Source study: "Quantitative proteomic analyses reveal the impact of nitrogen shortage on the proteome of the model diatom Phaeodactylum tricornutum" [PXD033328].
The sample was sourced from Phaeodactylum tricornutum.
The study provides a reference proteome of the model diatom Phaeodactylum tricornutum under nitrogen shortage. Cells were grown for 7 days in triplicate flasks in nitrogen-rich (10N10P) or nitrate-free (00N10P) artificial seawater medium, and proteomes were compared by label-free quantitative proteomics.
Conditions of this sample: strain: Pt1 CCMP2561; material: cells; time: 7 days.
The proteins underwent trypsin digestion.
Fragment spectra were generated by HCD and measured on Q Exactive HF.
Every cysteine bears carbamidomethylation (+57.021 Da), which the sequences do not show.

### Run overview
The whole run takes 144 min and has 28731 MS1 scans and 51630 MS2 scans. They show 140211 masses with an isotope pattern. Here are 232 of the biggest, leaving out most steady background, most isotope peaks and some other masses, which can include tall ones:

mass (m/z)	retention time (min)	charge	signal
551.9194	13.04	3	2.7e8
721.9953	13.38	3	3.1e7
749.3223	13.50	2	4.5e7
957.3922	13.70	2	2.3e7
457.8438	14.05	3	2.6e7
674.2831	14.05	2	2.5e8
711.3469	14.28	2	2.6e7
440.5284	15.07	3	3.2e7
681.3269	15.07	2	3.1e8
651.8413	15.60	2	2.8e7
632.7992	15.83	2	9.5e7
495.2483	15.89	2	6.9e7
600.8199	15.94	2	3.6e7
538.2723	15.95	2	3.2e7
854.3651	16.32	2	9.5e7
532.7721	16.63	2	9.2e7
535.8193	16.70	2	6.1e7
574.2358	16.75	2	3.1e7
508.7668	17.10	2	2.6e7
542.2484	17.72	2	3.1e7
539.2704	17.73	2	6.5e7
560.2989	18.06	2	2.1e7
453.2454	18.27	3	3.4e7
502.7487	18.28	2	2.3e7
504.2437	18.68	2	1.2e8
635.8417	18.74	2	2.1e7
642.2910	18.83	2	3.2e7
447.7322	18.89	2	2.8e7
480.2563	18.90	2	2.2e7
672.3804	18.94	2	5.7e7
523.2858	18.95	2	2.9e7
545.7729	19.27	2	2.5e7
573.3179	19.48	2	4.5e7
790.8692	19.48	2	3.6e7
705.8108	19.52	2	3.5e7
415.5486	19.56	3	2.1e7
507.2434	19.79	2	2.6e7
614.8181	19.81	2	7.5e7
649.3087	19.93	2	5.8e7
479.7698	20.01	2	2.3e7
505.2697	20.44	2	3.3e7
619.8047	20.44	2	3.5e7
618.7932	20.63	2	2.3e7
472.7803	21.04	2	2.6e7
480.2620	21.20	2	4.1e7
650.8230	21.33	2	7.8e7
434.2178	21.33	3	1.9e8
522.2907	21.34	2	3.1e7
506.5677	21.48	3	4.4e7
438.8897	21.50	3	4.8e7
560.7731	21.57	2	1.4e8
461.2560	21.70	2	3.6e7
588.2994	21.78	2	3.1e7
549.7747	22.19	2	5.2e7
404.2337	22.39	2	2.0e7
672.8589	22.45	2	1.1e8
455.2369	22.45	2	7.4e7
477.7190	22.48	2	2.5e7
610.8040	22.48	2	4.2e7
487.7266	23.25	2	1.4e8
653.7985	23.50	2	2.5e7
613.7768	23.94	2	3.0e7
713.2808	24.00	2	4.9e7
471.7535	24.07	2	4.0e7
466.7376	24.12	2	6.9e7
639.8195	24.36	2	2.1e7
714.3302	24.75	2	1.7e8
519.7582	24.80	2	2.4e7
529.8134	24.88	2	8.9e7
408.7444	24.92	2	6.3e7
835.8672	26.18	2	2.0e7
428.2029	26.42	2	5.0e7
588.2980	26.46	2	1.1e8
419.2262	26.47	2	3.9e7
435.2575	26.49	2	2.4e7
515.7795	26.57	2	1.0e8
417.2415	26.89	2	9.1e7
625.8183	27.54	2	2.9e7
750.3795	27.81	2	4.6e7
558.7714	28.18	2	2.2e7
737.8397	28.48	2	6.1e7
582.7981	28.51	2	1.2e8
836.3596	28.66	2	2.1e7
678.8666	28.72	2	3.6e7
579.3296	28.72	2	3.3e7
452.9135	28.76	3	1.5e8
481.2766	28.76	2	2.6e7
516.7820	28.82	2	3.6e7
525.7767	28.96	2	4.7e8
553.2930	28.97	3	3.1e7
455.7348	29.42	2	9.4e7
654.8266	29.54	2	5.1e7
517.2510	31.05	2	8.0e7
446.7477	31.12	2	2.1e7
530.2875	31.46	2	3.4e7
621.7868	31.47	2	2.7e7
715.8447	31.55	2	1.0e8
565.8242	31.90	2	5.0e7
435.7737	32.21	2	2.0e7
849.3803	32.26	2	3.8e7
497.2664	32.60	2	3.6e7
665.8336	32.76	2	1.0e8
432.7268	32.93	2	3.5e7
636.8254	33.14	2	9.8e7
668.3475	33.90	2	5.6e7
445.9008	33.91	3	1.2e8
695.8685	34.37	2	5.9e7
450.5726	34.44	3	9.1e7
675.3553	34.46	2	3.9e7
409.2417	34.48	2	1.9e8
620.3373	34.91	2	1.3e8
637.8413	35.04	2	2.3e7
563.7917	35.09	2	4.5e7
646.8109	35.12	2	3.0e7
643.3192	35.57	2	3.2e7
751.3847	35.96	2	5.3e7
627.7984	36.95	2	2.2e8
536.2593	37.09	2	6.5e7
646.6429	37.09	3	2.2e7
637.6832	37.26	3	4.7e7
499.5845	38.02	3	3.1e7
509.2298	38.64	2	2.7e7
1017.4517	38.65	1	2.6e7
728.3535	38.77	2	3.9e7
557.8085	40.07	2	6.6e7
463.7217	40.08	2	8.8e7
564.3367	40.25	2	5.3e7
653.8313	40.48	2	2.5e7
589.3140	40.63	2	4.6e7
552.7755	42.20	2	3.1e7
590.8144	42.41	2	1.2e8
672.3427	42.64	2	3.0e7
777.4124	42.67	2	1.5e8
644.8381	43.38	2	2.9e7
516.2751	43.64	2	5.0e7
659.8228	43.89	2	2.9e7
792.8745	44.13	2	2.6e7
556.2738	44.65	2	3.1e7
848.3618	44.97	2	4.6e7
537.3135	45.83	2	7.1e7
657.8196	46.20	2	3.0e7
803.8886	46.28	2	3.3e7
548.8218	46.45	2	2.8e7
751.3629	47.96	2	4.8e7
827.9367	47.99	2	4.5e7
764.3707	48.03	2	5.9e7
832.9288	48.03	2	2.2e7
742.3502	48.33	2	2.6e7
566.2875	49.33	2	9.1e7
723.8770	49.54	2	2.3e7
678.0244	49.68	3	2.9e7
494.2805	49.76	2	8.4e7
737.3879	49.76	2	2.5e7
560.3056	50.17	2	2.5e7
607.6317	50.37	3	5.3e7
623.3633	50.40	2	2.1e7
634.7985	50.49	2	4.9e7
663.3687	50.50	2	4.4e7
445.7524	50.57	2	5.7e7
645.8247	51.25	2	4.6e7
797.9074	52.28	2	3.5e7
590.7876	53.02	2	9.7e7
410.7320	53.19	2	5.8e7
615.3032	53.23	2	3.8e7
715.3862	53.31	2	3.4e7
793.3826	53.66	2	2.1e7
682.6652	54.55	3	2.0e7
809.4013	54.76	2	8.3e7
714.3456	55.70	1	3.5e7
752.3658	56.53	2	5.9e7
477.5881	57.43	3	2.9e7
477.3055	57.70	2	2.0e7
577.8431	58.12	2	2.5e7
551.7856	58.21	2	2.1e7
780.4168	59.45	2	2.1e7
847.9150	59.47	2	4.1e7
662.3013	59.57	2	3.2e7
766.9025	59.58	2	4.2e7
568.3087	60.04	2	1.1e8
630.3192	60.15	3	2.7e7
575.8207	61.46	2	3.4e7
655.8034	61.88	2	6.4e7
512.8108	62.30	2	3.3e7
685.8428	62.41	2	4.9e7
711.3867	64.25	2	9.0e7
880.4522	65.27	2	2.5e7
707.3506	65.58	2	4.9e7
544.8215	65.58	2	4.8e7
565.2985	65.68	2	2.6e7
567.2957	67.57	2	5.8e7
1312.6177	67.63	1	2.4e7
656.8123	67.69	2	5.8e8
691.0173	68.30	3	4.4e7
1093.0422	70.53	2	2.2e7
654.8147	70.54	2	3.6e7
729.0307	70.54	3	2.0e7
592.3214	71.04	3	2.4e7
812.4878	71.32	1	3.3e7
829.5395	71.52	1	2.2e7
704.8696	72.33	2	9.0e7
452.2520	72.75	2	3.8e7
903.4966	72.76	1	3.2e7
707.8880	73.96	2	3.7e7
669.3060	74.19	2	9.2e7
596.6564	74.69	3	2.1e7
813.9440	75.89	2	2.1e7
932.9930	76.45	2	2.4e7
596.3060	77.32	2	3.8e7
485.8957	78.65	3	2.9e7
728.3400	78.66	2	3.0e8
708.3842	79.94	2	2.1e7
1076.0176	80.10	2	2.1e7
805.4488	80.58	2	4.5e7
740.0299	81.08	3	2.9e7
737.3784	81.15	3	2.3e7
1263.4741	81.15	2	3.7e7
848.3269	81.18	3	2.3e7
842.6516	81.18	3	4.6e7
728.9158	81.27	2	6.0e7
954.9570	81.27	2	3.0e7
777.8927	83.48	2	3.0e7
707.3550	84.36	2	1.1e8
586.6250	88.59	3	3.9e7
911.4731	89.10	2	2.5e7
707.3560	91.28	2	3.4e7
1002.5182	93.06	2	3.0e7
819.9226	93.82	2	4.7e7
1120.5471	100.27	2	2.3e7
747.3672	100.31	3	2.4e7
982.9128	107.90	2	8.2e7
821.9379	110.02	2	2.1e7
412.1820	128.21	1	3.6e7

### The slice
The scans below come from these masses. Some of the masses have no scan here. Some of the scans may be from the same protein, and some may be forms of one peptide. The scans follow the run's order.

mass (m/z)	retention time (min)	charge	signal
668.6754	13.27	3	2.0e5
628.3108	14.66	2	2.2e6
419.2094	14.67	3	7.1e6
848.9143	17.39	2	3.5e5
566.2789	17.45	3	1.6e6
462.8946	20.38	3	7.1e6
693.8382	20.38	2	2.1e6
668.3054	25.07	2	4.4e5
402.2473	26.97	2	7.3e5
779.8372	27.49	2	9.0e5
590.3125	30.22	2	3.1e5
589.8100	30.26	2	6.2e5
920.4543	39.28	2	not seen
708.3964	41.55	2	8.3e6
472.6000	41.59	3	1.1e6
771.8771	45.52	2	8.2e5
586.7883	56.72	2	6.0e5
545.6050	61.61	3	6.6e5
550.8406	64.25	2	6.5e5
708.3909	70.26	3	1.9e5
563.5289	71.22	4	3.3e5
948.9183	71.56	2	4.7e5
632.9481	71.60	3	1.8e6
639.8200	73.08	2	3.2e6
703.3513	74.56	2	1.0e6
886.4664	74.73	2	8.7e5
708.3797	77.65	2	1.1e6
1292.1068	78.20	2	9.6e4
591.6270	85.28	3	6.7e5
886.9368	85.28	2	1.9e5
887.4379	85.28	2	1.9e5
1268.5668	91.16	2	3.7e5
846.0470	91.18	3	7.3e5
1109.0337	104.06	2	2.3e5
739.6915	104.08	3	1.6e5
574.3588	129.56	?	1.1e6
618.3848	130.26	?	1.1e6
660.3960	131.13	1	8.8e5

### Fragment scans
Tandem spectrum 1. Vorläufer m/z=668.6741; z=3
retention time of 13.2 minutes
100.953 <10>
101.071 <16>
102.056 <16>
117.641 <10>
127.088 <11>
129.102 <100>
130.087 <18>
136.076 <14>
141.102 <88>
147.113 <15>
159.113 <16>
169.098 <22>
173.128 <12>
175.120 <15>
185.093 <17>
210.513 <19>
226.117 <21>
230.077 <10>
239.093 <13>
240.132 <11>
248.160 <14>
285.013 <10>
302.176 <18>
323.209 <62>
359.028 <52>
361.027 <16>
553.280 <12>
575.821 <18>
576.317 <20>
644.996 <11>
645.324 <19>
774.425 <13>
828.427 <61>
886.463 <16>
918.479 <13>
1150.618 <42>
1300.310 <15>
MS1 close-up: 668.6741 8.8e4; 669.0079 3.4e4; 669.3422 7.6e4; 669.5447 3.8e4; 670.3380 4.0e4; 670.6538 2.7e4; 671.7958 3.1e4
Fragment annotation:
mz,ion
175.120,y1
828.427,y7
1150.618,y10
575.821,y10(2+)
918.479,y17(2+)
644.996,y18(3+)
169.098,b2
886.463,y17-CH4SO(2+)
141.102,a2
323.209,int(PPK)
101.071,imm Q
ID: APPQGQGAM[Oxidation]PPKPQTAQQR, low
Protein: GYF domain-containing protein (PTTT1_LOCUS45594, A0A8J9SV53), if the peptide is right

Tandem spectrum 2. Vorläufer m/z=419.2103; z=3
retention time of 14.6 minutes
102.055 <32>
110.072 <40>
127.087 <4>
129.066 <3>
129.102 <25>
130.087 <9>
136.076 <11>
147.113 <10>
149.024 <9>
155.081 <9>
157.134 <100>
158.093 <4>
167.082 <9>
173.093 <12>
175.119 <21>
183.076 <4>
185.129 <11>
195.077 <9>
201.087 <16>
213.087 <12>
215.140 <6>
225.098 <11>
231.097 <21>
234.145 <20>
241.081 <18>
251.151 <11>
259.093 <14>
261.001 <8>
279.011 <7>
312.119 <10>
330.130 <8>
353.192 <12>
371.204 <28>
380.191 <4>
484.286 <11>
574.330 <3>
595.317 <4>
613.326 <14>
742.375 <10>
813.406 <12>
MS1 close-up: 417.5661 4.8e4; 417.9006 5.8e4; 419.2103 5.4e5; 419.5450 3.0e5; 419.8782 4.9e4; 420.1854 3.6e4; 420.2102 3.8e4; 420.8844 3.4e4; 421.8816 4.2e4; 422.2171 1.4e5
Fragment annotation:
mz,ion
147.113,y1
234.145,y2
371.204,y3
484.286,y4
613.326,y5
742.375,y6
813.406,y7
185.129,b2
129.102,y1-H2O
130.087,y1-NH3
353.192,y3-H2O
595.317,y5-H2O
157.134,a2
173.093,int(EA-CO)
183.076,int(EA-H2O)
201.087,int(EA)
225.098,int(HS)
231.097,int(EE-CO)
241.081,int(EE-H2O)
251.151,int(IH)
259.093,int(EE)
312.119,int(EEA-H2O)
330.130,int(EEA)
380.191,int(EIH)
102.055,imm E
110.072,imm H
ID: AIEEAEEIHSK, very high
Protein: Annexin (PTTT1_LOCUS43876, A0A8J9TVY7)

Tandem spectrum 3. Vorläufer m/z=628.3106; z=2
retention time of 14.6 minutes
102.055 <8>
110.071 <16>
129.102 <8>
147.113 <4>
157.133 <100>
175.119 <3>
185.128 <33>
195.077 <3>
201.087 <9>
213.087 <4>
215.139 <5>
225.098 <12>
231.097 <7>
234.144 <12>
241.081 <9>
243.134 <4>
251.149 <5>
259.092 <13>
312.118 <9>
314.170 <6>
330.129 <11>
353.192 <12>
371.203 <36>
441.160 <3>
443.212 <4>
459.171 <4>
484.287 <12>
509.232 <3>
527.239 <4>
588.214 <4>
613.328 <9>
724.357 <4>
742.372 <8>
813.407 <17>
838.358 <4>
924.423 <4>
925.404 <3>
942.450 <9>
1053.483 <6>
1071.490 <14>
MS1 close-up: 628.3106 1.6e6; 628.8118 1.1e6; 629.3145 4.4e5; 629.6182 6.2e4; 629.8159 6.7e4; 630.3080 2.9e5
The same neutral mass as scan 2, at another charge and at about the same time. The peaks in common include scan 2's b2, y1, y2, y3, y4, y5, y6 and y7.
Fragment annotation:
mz,ion
147.113,y1
234.144,y2
371.203,y3
484.287,y4
613.328,y5
742.372,y6
813.407,y7
942.450,y8
1071.490,y9
185.128,b2
314.170,b3
443.212,b4
129.102,y1-H2O
353.192,y3-H2O
724.357,y6-H2O
1053.483,y9-H2O
527.239,y9-H2O(2+)
157.133,a2
201.087,int(EA)
215.139,int(IE-CO)
225.098,int(HS)
231.097,int(EE-CO)
241.081,int(EE-H2O)
243.134,int(IE)
251.149,int(IH)
259.092,int(EE)
312.118,int(EEA-H2O)
330.129,int(EEA)
459.171,int(EEAE)
509.232,int(EEIH)
102.055,imm E
110.071,imm H
ID: AIEEAEEIHSK, very high
Protein: Annexin (PTTT1_LOCUS43876, A0A8J9TVY7)

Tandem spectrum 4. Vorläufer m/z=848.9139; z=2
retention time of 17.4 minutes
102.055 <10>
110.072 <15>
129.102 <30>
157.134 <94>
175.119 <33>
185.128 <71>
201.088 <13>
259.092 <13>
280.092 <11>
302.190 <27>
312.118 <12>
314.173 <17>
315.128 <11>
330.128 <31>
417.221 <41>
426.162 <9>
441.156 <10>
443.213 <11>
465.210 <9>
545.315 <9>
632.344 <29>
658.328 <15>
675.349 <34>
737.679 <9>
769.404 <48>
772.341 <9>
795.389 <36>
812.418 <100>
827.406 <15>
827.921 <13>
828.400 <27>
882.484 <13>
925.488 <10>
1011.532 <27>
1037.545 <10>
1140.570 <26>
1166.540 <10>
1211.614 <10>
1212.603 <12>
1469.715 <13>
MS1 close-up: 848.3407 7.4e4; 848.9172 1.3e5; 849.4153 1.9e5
Fragment annotation: no ion series assigned
ID: unidentified

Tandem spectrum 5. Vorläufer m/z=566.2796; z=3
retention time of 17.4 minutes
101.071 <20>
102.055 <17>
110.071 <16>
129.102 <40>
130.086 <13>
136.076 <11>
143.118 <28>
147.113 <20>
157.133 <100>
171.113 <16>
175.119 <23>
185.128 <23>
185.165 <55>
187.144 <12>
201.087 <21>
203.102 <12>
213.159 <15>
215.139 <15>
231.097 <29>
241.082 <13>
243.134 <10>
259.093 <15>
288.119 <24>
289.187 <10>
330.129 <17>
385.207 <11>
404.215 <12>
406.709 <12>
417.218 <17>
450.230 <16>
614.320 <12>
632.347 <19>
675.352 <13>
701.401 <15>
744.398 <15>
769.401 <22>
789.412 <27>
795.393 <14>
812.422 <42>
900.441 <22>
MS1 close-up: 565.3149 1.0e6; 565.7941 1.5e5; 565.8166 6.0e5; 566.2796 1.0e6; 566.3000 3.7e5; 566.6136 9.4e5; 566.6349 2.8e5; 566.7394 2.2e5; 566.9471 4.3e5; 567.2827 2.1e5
Fragment annotation:
mz,ion
175.119,y1
417.218,y4
675.352,y6
406.709,y7(2+)
185.128,b2
157.133,a2
330.129,int(EEA)
101.071,imm Q
102.055,imm E
110.071,imm H
ID: AIEEAEEIHSK[Carbamyl]GQGR, very low
Protein: Annexin (PTTT1_LOCUS43876, A0A8J9TVY7), if the peptide is right

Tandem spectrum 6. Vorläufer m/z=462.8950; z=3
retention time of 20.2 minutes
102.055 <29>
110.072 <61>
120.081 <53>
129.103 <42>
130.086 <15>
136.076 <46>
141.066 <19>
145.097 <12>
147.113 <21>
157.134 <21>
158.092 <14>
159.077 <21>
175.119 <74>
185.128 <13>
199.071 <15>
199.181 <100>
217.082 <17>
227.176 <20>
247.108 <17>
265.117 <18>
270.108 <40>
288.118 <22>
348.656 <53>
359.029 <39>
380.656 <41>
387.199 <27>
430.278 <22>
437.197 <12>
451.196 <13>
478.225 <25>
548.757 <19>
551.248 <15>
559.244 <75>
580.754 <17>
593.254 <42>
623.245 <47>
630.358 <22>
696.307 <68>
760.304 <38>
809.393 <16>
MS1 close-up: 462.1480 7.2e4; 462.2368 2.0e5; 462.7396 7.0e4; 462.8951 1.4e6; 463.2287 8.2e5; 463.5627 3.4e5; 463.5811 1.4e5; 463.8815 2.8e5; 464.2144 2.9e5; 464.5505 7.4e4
Fragment annotation:
mz,ion
175.119,y1
451.196,y3
623.245,y5
760.304,y6
380.656,y6(2+)
437.197,y7(2+)
580.754,y10(2+)
227.176,b2
158.092,y1-NH3
387.199,y3-CH4SO
559.244,y5-CH4SO
696.307,y6-CH4SO
348.656,y6-CH4SO(2+)
809.393,y7-CH4SO
548.757,y10-CH4SO(2+)
199.181,a2
270.108,int(ASE-H2O)
288.118,int(ASE)
102.055,imm E
110.072,imm H
ID: LLASELHGDM[Oxidation]ER, very high
Protein: Annexin (PTTT1_LOCUS43876, A0A8J9TVY7)

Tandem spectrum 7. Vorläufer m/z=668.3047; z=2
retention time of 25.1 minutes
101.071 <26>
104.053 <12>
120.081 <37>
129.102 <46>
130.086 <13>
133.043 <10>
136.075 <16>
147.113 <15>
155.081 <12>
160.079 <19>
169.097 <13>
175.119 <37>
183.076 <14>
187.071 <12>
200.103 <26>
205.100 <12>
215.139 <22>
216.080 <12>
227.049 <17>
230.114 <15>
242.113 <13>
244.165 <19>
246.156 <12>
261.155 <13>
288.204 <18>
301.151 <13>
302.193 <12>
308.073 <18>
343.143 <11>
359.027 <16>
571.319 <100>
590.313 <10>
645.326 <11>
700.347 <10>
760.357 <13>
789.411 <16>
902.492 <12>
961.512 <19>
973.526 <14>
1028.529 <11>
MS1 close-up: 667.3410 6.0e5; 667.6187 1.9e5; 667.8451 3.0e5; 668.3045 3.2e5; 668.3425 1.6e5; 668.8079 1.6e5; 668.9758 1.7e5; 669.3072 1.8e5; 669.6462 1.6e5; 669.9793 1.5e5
Fragment annotation:
mz,ion
175.119,y1
288.204,y2
571.319,y5
1028.529,y9
308.073,b2
133.043,a1
101.071,imm Q
104.053,imm M
ID: CM[Oxidation]TLQDPGEIR, low
Protein: GYF domain-containing protein (PTTT1_LOCUS45594, A0A8J9SV53), if the peptide is right

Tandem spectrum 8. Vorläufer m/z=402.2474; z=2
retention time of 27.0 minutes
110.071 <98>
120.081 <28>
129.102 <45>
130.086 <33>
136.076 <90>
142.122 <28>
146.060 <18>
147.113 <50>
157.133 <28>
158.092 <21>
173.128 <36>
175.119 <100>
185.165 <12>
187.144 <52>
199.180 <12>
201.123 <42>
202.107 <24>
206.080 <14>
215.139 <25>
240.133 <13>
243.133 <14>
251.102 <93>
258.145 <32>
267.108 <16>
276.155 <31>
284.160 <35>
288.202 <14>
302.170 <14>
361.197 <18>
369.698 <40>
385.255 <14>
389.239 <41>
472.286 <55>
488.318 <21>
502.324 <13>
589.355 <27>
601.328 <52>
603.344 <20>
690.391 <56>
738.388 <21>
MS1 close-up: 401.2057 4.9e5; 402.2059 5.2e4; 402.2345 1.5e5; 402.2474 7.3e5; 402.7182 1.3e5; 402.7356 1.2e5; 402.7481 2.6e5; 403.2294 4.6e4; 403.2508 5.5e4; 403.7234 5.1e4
Fragment annotation:
mz,ion
147.113,y1
276.155,y2
389.239,y3
502.324,y4
589.355,y5
215.139,b2
302.170,b3
129.102,y1-H2O
130.086,y1-NH3
258.145,y2-H2O
284.160,b3-H2O
187.144,a2
ID: ITSILEK, very high
Protein: GYF domain-containing protein (PTTT1_LOCUS45594, A0A8J9SV53)

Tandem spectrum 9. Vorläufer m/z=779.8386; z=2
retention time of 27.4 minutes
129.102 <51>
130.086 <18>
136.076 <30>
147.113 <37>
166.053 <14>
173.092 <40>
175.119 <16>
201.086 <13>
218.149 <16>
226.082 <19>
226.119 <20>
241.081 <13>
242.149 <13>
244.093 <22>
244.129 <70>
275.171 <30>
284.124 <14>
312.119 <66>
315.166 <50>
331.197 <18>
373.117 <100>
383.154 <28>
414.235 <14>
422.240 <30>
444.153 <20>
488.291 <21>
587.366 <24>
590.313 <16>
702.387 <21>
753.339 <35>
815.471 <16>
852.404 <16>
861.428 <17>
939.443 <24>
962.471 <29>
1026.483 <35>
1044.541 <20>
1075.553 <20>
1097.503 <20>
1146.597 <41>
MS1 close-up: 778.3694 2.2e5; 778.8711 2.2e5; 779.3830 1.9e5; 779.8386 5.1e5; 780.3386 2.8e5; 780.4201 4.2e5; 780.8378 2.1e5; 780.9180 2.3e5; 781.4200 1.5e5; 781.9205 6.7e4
Fragment annotation:
mz,ion
147.113,y1
218.149,y2
275.171,y3
422.240,y4
753.339,y7
852.404,y8
939.443,y9
1026.483,y10
1097.503,y11
244.093,b2
129.102,y1-H2O
130.086,y1-NH3
226.082,b2-H2O
373.117,b3-H2O
444.153,b4-H2O
ID: ENM[Oxidation]AASSVSDEFGAK, very high
Protein: GYF domain-containing protein (PTTT1_LOCUS45594, A0A8J9SV53)
Looks chimeric with: TAAAVALTGVDKADEK [z=2] - b2 173.092, b3 244.129, b4 315.166, b5 414.235, y5 590.313, y8 861.428, y9 962.471, y10 1075.553, y11 1146.597

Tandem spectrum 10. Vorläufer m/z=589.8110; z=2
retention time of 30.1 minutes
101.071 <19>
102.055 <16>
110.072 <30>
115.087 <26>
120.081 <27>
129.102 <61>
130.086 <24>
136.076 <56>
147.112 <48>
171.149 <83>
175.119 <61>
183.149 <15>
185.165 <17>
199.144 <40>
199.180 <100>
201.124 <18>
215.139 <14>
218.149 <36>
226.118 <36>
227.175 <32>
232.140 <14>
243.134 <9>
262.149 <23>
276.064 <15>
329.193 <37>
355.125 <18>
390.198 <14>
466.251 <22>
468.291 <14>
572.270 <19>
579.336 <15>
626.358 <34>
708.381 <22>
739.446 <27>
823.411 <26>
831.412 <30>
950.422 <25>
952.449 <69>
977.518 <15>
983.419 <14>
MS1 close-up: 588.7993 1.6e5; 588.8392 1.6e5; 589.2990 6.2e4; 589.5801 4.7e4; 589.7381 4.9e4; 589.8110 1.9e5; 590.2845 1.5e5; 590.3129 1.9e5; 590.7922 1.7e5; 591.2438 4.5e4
Fragment annotation:
mz,ion
175.119,y1
329.193,y3
466.251,y4
579.336,y5
708.381,y6
823.411,y7
952.449,y8
227.175,b2
199.180,a2
102.055,imm E
110.072,imm H
ID: LLEDELHGPR, very high
Protein: GYF domain-containing protein (PTTT1_LOCUS45594, A0A8J9SV53)

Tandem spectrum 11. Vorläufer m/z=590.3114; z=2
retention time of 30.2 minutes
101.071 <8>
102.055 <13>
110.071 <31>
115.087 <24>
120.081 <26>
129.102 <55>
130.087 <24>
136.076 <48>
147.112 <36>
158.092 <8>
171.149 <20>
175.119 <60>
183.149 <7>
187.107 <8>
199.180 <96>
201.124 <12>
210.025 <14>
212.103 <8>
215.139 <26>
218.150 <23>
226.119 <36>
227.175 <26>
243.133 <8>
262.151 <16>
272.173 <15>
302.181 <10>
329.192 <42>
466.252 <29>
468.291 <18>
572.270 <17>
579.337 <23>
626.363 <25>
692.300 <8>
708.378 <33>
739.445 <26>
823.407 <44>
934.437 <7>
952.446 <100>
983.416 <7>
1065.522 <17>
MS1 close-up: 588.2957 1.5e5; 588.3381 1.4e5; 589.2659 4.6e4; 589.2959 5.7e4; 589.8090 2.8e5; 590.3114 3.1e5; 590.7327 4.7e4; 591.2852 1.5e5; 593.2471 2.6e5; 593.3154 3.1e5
Fragment annotation:
mz,ion
175.119,y1
272.173,y2
329.192,y3
466.252,y4
579.337,y5
708.378,y6
823.407,y7
952.446,y8
1065.522,y9
227.175,b2
158.092,y1-NH3
934.437,y8-H2O
199.180,a2
215.139,int(LE-CO)
243.133,int(LE)
102.055,imm E
110.071,imm H
ID: LLEDELHGPR isolated at M+1, very high
Protein: GYF domain-containing protein (PTTT1_LOCUS45594, A0A8J9SV53)

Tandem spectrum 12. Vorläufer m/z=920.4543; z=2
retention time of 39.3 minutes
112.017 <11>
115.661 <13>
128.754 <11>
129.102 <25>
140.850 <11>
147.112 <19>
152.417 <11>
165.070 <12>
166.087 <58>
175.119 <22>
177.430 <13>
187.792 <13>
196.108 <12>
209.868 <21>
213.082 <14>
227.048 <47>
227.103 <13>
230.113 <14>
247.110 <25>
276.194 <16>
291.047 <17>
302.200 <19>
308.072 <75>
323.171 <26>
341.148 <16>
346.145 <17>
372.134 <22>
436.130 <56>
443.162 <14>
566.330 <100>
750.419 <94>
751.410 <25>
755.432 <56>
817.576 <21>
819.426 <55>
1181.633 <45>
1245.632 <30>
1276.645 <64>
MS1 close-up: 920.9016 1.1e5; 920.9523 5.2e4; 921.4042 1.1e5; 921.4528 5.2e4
Fragment annotation:
mz,ion
147.112,y1
566.330,y5
750.419,y7
1276.645,y12
247.110,b2
129.102,y1-H2O
323.171,int(PPQ)
ID: VM[Oxidation]LGM[Oxidation]PDQSVPSPPQPK, moderate
Protein: GYF domain-containing protein (PTTT1_LOCUS45594, A0A8J9SV53), if the peptide is right

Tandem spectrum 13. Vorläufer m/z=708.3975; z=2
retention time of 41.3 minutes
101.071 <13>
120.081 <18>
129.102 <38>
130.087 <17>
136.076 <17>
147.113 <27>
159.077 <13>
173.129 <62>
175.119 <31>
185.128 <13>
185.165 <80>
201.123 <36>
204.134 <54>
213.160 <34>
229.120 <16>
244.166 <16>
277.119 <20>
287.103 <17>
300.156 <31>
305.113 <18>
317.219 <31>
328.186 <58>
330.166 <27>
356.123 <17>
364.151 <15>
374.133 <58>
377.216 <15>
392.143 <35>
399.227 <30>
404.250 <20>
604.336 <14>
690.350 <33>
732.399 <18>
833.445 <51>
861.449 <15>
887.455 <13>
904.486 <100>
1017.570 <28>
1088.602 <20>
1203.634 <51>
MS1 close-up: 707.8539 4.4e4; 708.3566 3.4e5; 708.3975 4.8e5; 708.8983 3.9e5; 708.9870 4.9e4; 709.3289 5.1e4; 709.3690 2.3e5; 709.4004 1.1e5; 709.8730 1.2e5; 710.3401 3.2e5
Fragment annotation:
mz,ion
175.119,y1
377.216,y3
604.336,y5
732.399,y6
833.445,y7
904.486,y8
1017.570,y9
1088.602,y10
1203.634,y11
213.160,b2
328.186,b3
399.227,b4
887.455,y8-NH3
185.165,a2
185.128,int(AI)
201.123,int(ID-CO)
229.120,int(ID)
300.156,int(IDA)
101.071,imm Q
ID: VIDAIATQNITTR, very high
Protein: Annexin (PTTT1_LOCUS43876, A0A8J9TVY7)

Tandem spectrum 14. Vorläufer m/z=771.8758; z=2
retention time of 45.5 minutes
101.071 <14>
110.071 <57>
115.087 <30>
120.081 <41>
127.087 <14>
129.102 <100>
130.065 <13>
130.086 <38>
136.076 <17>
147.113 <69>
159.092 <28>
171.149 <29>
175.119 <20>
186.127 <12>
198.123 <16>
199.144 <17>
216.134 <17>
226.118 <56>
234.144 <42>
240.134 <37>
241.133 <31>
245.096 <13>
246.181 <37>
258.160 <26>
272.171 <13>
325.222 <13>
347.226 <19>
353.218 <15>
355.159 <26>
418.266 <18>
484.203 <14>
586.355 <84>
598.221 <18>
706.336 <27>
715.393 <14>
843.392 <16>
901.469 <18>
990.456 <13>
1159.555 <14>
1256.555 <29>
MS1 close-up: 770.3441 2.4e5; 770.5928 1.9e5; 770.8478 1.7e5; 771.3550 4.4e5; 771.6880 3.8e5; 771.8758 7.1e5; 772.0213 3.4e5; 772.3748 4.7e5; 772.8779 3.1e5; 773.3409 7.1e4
Fragment annotation:
mz,ion
147.113,y1
234.144,y2
347.226,y3
418.266,y4
586.355,y6
715.393,y7
901.469,y8
1159.555,y10
129.102,y1-H2O
130.086,y1-NH3
216.134,y2-H2O
240.134,int(PAA)
353.218,int(PAAI)
355.159,int(PQE)
484.203,int(PQEE)
101.071,imm Q
159.092,imm W
ID: TGPQEEWEPAAISK, very high
Protein: GYF domain-containing protein (PTTT1_LOCUS45594, A0A8J9SV53)

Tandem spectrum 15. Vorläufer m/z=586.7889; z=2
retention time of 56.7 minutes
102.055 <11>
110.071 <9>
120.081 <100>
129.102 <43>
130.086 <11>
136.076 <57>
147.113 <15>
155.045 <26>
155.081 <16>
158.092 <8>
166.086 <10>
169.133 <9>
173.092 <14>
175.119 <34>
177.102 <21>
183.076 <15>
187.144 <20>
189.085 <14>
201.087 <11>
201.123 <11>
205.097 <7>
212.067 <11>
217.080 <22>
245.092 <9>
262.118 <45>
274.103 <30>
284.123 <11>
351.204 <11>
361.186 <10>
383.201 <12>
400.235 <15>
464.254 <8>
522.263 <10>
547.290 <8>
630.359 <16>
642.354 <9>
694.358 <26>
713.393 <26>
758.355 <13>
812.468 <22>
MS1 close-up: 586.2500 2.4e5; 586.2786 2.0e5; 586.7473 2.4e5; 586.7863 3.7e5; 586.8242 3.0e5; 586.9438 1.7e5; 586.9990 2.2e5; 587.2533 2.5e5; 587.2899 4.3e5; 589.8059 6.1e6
Fragment annotation:
mz,ion
147.113,y1
464.254,y4
758.355,y6
522.263,y9(2+)
201.087,b2
129.102,y1-H2O
130.086,y1-NH3
547.290,y5-CH4SO
694.358,y6-CH4SO
183.076,b2-H2O
284.123,b3-H2O
102.055,a1
173.092,a2
120.081,imm F
ID: EATIFM[Oxidation]LGM[Oxidation]K, very high
Protein: Annexin (PTTT1_LOCUS43876, A0A8J9TVY7)

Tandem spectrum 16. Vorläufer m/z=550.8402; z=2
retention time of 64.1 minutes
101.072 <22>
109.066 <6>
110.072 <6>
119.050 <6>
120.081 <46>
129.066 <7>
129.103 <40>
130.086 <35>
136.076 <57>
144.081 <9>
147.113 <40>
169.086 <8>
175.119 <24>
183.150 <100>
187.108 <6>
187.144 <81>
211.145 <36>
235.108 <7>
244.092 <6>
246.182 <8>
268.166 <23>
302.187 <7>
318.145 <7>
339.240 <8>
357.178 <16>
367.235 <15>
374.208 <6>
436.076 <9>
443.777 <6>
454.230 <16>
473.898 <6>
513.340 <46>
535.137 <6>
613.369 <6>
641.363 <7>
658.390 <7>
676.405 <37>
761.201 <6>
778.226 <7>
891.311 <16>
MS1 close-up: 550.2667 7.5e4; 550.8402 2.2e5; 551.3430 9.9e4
Fragment annotation:
mz,ion
147.113,y1
246.182,y2
513.340,y5
676.405,y6
443.777,y8(2+)
129.103,y1-H2O
130.086,y1-NH3
187.144,a2
268.166,int(PGI)
318.145,int(YPG)
367.235,int(PGIV)
374.208,int(PIY)
641.363,int(PIYPGI)
136.076,imm Y
ID: TIPIYPGIVK, very high
Protein: Annexin (PTTT1_LOCUS43876, A0A8J9TVY7)

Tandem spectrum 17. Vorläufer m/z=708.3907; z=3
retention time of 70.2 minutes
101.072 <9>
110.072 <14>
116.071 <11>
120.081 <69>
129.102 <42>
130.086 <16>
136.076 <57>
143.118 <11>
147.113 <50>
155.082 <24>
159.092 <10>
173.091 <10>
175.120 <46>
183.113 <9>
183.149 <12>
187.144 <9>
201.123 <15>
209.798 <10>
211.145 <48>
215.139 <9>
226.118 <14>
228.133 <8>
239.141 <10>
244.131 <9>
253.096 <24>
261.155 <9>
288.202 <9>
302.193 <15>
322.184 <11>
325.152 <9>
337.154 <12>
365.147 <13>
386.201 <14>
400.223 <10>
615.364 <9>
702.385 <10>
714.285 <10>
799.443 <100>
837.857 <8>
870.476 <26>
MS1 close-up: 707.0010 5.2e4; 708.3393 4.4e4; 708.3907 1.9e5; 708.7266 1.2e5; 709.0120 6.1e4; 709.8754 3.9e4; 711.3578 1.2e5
Fragment annotation:
mz,ion
175.120,y1
615.364,y6
702.385,y7
799.443,y8
400.223,y8(2+)
870.476,y9
173.091,b2
244.131,b3
386.201,b5
155.082,b2-H2O
226.118,b3-H2O
101.072,imm Q
ID: ATAAAVVNNLNTLAPSAAVQAR, high
Protein: GYF domain-containing protein (PTTT1_LOCUS45594, A0A8J9SV53)

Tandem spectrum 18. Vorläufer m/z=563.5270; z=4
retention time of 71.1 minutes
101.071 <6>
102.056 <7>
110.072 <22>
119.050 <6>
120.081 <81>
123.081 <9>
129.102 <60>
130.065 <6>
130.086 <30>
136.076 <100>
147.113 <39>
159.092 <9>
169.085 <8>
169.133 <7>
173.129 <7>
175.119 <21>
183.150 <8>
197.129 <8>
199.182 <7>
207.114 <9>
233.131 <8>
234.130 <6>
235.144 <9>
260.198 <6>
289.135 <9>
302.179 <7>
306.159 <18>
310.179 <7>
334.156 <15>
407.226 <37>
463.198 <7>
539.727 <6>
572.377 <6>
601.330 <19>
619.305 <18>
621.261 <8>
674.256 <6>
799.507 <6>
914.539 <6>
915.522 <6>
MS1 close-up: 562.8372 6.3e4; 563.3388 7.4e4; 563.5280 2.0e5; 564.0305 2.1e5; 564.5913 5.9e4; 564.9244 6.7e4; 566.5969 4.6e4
Fragment annotation:
mz,ion
147.113,y1
310.179,y2
407.226,y3
619.305,y5
129.102,y1-H2O
130.086,y1-NH3
169.133,b3-H2O(2+)
199.182,a2
102.056,imm E
110.072,imm H
120.081,imm F
136.076,imm Y
ID: LLKEGDDELFSFTHPDPYK, low
Protein: NADH dehydrogenase [ubiquinone] 1 beta subcomplex subunit 9 (PHATRDRAFT_11305, B7FV90), if the peptide is right

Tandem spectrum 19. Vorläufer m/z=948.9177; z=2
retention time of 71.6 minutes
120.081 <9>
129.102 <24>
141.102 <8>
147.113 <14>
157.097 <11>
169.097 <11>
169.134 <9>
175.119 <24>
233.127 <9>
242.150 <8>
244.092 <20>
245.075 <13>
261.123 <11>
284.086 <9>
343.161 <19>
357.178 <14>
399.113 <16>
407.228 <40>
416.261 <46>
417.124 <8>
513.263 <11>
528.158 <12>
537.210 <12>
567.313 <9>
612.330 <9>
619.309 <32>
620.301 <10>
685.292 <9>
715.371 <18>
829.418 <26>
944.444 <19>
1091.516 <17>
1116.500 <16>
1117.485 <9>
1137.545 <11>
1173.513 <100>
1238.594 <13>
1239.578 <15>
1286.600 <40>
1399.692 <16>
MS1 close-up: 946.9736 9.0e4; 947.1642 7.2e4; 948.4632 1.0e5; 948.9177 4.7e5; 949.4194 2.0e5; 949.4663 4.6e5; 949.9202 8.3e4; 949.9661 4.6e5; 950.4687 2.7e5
Fragment annotation:
mz,ion
147.113,y1
407.228,y3
619.309,y5
1091.516,y9
1238.594,y10
417.124,b4
129.102,y1-H2O
284.086,b3-H2O
399.113,b4-H2O
528.158,b5-H2O
120.081,imm F
ID: EGDDELFSFTHPDPYK, high
Protein: NADH dehydrogenase [ubiquinone] 1 beta subcomplex subunit 9 (PHATRDRAFT_11305, B7FV90)

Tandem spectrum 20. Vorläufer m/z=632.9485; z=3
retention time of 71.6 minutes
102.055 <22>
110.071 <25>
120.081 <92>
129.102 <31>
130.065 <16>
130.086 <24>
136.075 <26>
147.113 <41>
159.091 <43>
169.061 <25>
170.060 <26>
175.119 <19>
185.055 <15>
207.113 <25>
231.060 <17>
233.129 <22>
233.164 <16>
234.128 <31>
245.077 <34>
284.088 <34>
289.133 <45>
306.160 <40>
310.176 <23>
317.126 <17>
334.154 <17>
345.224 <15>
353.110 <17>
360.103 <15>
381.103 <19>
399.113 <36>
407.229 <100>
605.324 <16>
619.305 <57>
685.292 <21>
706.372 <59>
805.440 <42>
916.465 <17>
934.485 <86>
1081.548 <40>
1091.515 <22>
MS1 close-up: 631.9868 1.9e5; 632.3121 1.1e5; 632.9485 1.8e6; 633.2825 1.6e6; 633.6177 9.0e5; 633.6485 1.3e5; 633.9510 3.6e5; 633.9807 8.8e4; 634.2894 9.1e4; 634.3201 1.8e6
Same neutral mass as scan 19, at another charge and at about the same time. Recurring here: scan 19's y1, y3, y5 and y9.
Fragment annotation:
mz,ion
147.113,y1
310.176,y2
407.229,y3
619.305,y5
1091.515,y9
129.102,y1-H2O
130.086,y1-NH3
169.061,b2-H2O
284.088,b3-H2O
399.113,b4-H2O
102.055,a1
231.060,int(DD)
245.077,int(DE)
360.103,int(DDE)
110.071,imm H
120.081,imm F
136.075,imm Y
ID: EGDDELFSFTHPDPYK, high
Protein: NADH dehydrogenase [ubiquinone] 1 beta subcomplex subunit 9 (PHATRDRAFT_11305, B7FV90)

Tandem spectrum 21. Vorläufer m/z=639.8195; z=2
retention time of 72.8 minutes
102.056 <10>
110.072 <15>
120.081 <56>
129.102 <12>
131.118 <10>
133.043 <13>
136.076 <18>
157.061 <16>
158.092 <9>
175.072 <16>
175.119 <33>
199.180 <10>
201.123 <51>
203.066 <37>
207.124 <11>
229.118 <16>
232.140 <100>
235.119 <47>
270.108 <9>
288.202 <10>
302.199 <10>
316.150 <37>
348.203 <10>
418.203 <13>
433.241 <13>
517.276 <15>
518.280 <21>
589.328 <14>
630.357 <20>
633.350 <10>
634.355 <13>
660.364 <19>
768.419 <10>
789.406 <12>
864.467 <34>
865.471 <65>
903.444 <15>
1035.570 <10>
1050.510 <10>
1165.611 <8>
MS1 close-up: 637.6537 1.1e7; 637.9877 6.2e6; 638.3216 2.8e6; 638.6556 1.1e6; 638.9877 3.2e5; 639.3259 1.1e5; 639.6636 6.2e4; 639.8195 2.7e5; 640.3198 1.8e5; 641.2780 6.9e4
Fragment annotation:
mz,ion
175.119,y1
288.202,y2
589.328,y5
660.364,y6
789.406,y7
903.444,y8
1050.510,y9
229.118,b2
158.092,y1-NH3
201.123,a2
102.056,imm E
120.081,imm F
ID: DIFNEAATELR, very high
Protein: NADH dehydrogenase [ubiquinone] 1 beta subcomplex subunit 9 (PHATRDRAFT_11305, B7FV90)

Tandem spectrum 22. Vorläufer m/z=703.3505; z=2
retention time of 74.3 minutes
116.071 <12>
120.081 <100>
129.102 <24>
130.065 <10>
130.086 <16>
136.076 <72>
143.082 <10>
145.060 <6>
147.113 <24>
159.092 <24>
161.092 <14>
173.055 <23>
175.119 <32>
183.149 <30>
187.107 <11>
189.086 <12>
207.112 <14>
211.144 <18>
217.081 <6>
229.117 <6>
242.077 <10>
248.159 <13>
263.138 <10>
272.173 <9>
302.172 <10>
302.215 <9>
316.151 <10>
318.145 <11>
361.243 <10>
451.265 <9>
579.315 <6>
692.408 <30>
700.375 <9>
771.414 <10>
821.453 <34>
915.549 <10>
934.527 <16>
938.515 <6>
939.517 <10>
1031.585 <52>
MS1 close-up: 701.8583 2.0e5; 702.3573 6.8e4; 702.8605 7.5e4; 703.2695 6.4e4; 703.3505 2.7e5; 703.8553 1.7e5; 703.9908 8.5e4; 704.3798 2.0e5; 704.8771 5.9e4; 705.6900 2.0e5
Fragment annotation:
mz,ion
175.119,y1
451.265,y3
579.315,y4
692.408,y5
821.453,y6
934.527,y7
1031.585,y8
173.055,b2
242.077,b3-H2O
145.060,a2
136.076,imm Y
ID: DGSDPLELQLYR, very high
Protein: PDZ domain-containing protein (PTTT1_LOCUS10363, A0A8J9X493)

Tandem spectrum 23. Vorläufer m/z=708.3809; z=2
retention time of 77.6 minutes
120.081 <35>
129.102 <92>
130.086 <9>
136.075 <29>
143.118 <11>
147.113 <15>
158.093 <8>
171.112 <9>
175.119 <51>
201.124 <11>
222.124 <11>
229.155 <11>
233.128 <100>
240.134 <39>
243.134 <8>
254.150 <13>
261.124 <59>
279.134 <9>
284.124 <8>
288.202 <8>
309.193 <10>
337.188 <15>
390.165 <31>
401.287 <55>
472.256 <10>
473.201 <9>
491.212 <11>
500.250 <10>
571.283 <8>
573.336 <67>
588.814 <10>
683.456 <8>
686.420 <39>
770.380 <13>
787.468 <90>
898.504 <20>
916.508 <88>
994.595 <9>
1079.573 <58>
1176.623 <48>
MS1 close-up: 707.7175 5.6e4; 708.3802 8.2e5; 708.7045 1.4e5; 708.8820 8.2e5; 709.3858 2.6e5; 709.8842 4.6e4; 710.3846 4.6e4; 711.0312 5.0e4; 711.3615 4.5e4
Fragment annotation:
mz,ion
175.119,y1
288.202,y2
401.287,y3
573.336,y5
686.420,y6
787.468,y7
916.508,y8
1079.573,y9
1176.623,y10
588.814,y10(2+)
240.134,b2
337.188,b3
500.250,b4
158.093,y1-NH3
898.504,y8-H2O
222.124,b2-H2O
309.193,a3
472.256,a4
143.118,int(IG-CO)
171.112,int(IG)
233.128,int(PY-CO)
261.124,int(PY)
390.165,int(PYE)
491.212,int(PYET)
136.075,imm Y
ID: [Gln->pyro-Glu]-QKPYETIGDLIR, very high
Protein: Annexin (PTTT1_LOCUS43876, A0A8J9TVY7)

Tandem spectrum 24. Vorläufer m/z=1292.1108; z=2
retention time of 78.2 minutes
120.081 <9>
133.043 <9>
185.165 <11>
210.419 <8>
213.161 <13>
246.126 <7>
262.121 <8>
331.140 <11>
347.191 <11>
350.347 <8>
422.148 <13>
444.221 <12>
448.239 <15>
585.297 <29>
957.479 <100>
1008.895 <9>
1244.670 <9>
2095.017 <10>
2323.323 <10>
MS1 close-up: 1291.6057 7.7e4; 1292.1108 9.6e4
Fragment annotation:
mz,ion
347.191,y3
448.239,y4
585.297,y5
957.479,y8
213.161,b2
185.165,a2
422.148,int(FNC)
120.081,imm F
133.043,imm C(cam)
ID: LVFNCLQGAEDVYDPQFHTAEK isolated at M+2, low
Protein: Annexin (PTTT1_LOCUS43876, A0A8J9TVY7), if the peptide is right

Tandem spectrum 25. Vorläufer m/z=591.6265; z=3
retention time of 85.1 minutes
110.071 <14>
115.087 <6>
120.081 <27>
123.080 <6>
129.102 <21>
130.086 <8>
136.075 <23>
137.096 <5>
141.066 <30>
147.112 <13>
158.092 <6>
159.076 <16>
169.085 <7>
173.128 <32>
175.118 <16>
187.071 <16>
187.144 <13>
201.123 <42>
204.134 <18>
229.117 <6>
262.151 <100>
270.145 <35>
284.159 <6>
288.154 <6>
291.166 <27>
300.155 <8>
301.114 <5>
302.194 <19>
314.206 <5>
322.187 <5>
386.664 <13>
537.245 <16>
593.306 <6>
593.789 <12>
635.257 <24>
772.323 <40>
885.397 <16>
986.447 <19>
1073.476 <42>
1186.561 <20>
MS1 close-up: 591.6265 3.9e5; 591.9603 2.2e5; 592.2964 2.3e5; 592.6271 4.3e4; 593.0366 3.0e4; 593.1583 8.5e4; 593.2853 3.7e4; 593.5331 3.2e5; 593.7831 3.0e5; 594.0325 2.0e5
Fragment annotation:
mz,ion
175.118,y1
262.151,y2
635.257,y5
772.323,y6
386.664,y6(2+)
885.397,y7
986.447,y8
1073.476,y9
537.245,y9(2+)
1186.561,y10
593.789,y10(2+)
187.071,b2
300.155,b3
158.092,y1-NH3
159.076,a2
173.128,int(LS-CO)
201.123,int(LS)
229.117,int(DL)
270.145,int(LSS-H2O)
288.154,int(LSS)
314.206,int(SIL)
110.071,imm H
ID: ADLSSILSTLHEEDSR, very high
Protein: GYF domain-containing protein (PTTT1_LOCUS45594, A0A8J9SV53)

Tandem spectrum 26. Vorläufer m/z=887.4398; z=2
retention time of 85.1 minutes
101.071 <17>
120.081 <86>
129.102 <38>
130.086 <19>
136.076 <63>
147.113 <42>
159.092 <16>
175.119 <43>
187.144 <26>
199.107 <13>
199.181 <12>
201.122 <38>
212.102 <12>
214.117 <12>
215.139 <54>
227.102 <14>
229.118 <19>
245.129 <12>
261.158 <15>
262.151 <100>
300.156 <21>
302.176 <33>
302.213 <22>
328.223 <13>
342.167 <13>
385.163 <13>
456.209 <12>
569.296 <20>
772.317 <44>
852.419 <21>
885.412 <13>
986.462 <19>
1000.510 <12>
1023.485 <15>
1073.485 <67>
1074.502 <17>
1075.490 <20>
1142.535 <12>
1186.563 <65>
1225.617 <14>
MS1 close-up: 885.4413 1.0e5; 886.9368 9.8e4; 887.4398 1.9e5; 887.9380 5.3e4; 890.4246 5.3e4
Fragment annotation:
mz,ion
175.119,y1
262.151,y2
772.317,y6
885.412,y7
986.462,y8
1073.485,y9
1186.563,y10
300.156,b3
245.129,y2-NH3
456.209,b5-H2O
569.296,b6-H2O
ID: ADLSSILSTLHEEDSR isolated at M+1, very high
Protein: GYF domain-containing protein (PTTT1_LOCUS45594, A0A8J9SV53)

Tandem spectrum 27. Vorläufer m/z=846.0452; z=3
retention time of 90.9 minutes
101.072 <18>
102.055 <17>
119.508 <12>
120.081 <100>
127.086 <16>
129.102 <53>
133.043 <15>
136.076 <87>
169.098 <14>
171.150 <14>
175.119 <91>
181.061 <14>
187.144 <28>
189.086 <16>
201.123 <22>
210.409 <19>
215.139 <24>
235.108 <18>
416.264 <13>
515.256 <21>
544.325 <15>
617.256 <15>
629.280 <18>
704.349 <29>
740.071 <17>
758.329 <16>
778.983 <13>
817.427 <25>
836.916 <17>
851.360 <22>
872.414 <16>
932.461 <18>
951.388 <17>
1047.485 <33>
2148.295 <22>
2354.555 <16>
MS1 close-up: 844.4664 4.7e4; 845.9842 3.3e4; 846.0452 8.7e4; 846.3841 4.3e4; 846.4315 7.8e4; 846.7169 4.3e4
Fragment annotation:
mz,ion
175.119,y1
416.264,y3
544.325,y4
704.349,y5
817.427,y6
932.461,y7
1047.485,y8
102.055,a1
101.072,imm Q
120.081,imm F
133.043,imm C(cam)
ID: ENDLSPDQGFGSEIDDLCQQIR, high
Protein: Annexin (PTTT1_LOCUS43876, A0A8J9TVY7)

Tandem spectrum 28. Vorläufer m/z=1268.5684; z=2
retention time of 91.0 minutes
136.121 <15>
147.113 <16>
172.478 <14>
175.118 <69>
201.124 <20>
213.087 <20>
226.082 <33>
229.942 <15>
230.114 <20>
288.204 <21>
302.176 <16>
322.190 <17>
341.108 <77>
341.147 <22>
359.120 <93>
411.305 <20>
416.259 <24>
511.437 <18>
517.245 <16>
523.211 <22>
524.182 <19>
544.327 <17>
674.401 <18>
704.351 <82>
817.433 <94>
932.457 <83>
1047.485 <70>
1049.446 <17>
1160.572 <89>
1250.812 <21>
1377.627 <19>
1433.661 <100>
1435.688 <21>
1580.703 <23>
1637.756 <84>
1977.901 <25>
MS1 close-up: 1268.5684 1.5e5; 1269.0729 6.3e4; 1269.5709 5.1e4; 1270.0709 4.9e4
The same neutral mass as scan 27, in a different charge state and at about the same time. Shared peaks include scan 27's y1, y3, y4, y5, y6, y7 and y8.
Fragment annotation:
mz,ion
175.118,y1
288.204,y2
416.259,y3
544.327,y4
704.351,y5
817.433,y6
932.457,y7
1047.485,y8
1160.572,y9
1433.661,y12
1637.756,y14
1977.901,y17
359.120,b3
226.082,b2-H2O
341.108,b3-H2O
201.124,int(LS)
213.087,int(PD)
341.147,int(PDQ)
ID: ENDLSPDQGFGSEIDDLCQQIR, very high
Protein: Annexin (PTTT1_LOCUS43876, A0A8J9TVY7)

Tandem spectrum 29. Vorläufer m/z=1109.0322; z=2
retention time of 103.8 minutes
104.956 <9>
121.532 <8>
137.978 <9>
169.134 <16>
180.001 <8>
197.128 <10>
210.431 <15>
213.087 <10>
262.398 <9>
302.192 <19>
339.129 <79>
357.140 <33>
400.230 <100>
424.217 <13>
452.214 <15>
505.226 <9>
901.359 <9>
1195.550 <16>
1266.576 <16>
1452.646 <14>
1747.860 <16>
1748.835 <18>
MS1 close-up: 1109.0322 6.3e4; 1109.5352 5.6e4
Fragment annotation:
mz,ion
400.230,y3
1195.550,y9
1266.576,y10
1452.646,y12
213.087,b2
357.140,b4
339.129,b4-H2O
452.214,b5-H2O
169.134,int(PV-CO)
197.128,int(PV)
ID: DPGSIPVVADAPWFYSDPQR, high
Protein: GYF domain-containing protein (PTTT1_LOCUS45594, A0A8J9SV53)

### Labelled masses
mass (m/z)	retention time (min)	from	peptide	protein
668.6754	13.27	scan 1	APPQGQGAM[Oxidation]PPKPQTAQQR (uncertain)	GYF domain-containing protein (A0A8J9SV53), if the peptide is right
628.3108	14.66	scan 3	AIEEAEEIHSK	Annexin (A0A8J9TVY7)
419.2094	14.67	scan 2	AIEEAEEIHSK	Annexin (A0A8J9TVY7)
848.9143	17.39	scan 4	not assigned	-
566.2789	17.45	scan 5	AIEEAEEIHSK[Carbamyl]GQGR (only a guess)	Annexin (A0A8J9TVY7), if the peptide is right
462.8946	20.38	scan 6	LLASELHGDM[Oxidation]ER	Annexin (A0A8J9TVY7)
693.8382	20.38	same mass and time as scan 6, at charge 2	LLASELHGDM[Oxidation]ER	Annexin (A0A8J9TVY7)
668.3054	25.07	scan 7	CM[Oxidation]TLQDPGEIR (only a guess)	GYF domain-containing protein (A0A8J9SV53), if the peptide is right
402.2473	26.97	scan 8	ITSILEK	GYF domain-containing protein (A0A8J9SV53)
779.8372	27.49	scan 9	ENM[Oxidation]AASSVSDEFGAK	GYF domain-containing protein (A0A8J9SV53)
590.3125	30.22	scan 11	LLEDELHGPR isolated at M+1	GYF domain-containing protein (A0A8J9SV53)
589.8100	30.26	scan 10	LLEDELHGPR	GYF domain-containing protein (A0A8J9SV53)
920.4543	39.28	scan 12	VM[Oxidation]LGM[Oxidation]PDQSVPSPPQPK (uncertain)	GYF domain-containing protein (A0A8J9SV53), if the peptide is right
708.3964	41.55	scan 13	VIDAIATQNITTR	Annexin (A0A8J9TVY7)
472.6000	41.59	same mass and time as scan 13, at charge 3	VIDAIATQNITTR	Annexin (A0A8J9TVY7)
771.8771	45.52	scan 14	TGPQEEWEPAAISK	GYF domain-containing protein (A0A8J9SV53)
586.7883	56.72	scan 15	EATIFM[Oxidation]LGM[Oxidation]K	Annexin (A0A8J9TVY7)
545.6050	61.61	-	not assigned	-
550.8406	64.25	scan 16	TIPIYPGIVK	Annexin (A0A8J9TVY7)
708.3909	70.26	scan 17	ATAAAVVNNLNTLAPSAAVQAR	GYF domain-containing protein (A0A8J9SV53)
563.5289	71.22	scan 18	LLKEGDDELFSFTHPDPYK (uncertain)	NADH dehydrogenase [ubiquinone] 1 beta subcomplex subunit 9 (B7FV90), if the peptide is right
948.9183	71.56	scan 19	EGDDELFSFTHPDPYK	NADH dehydrogenase [ubiquinone] 1 beta subcomplex subunit 9 (B7FV90)
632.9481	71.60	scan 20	EGDDELFSFTHPDPYK	NADH dehydrogenase [ubiquinone] 1 beta subcomplex subunit 9 (B7FV90)
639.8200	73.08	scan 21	DIFNEAATELR	NADH dehydrogenase [ubiquinone] 1 beta subcomplex subunit 9 (B7FV90)
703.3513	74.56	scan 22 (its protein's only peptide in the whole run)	DGSDPLELQLYR	PDZ domain-containing protein (A0A8J9X493) (rests on one peptide)
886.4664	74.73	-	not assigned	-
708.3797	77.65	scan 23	[Gln->pyro-Glu]-QKPYETIGDLIR	Annexin (A0A8J9TVY7)
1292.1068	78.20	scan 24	LVFNCLQGAEDVYDPQFHTAEK isolated at M+2 (uncertain)	Annexin (A0A8J9TVY7), if the peptide is right
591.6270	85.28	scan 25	ADLSSILSTLHEEDSR	GYF domain-containing protein (A0A8J9SV53)
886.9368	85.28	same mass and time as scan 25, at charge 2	ADLSSILSTLHEEDSR	GYF domain-containing protein (A0A8J9SV53)
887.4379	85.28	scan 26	ADLSSILSTLHEEDSR isolated at M+1	GYF domain-containing protein (A0A8J9SV53)
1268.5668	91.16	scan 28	ENDLSPDQGFGSEIDDLCQQIR	Annexin (A0A8J9TVY7)
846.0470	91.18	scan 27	ENDLSPDQGFGSEIDDLCQQIR	Annexin (A0A8J9TVY7)
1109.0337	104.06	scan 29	DPGSIPVVADAPWFYSDPQR	GYF domain-containing protein (A0A8J9SV53)
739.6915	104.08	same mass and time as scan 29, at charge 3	DPGSIPVVADAPWFYSDPQR	GYF domain-containing protein (A0A8J9SV53)
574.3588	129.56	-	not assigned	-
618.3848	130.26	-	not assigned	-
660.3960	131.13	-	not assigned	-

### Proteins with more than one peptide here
- Scans 2, 3, 6, 13, 15, 16, 23, 27 and 28: 7 peptides of Annexin (PTTT1_LOCUS43876, A0A8J9TVY7). These scans cover residues 2-33, 46-58, 148-159, 182-192 and 245-266 of its 333 residues. Scans 5 and 24 may belong here too.
- Scans 8, 9, 10, 11, 14, 17, 25, 26 and 29: 7 peptides of GYF domain-containing protein (PTTT1_LOCUS45594, A0A8J9SV53). These scans cover residues 295-304, 505-511, 516-531, 609-628, 855-876, 896-910 and 976-989 of its 999 residues. Scans 1, 7 and 12 may belong here too.
- Scans 19, 20 and 21: 2 peptides of NADH dehydrogenase [ubiquinone] 1 beta subcomplex subunit 9 (PHATRDRAFT_11305, B7FV90). These scans cover residues 21-31 and 51-66 of its 83 residues. Scan 18 may belong here too.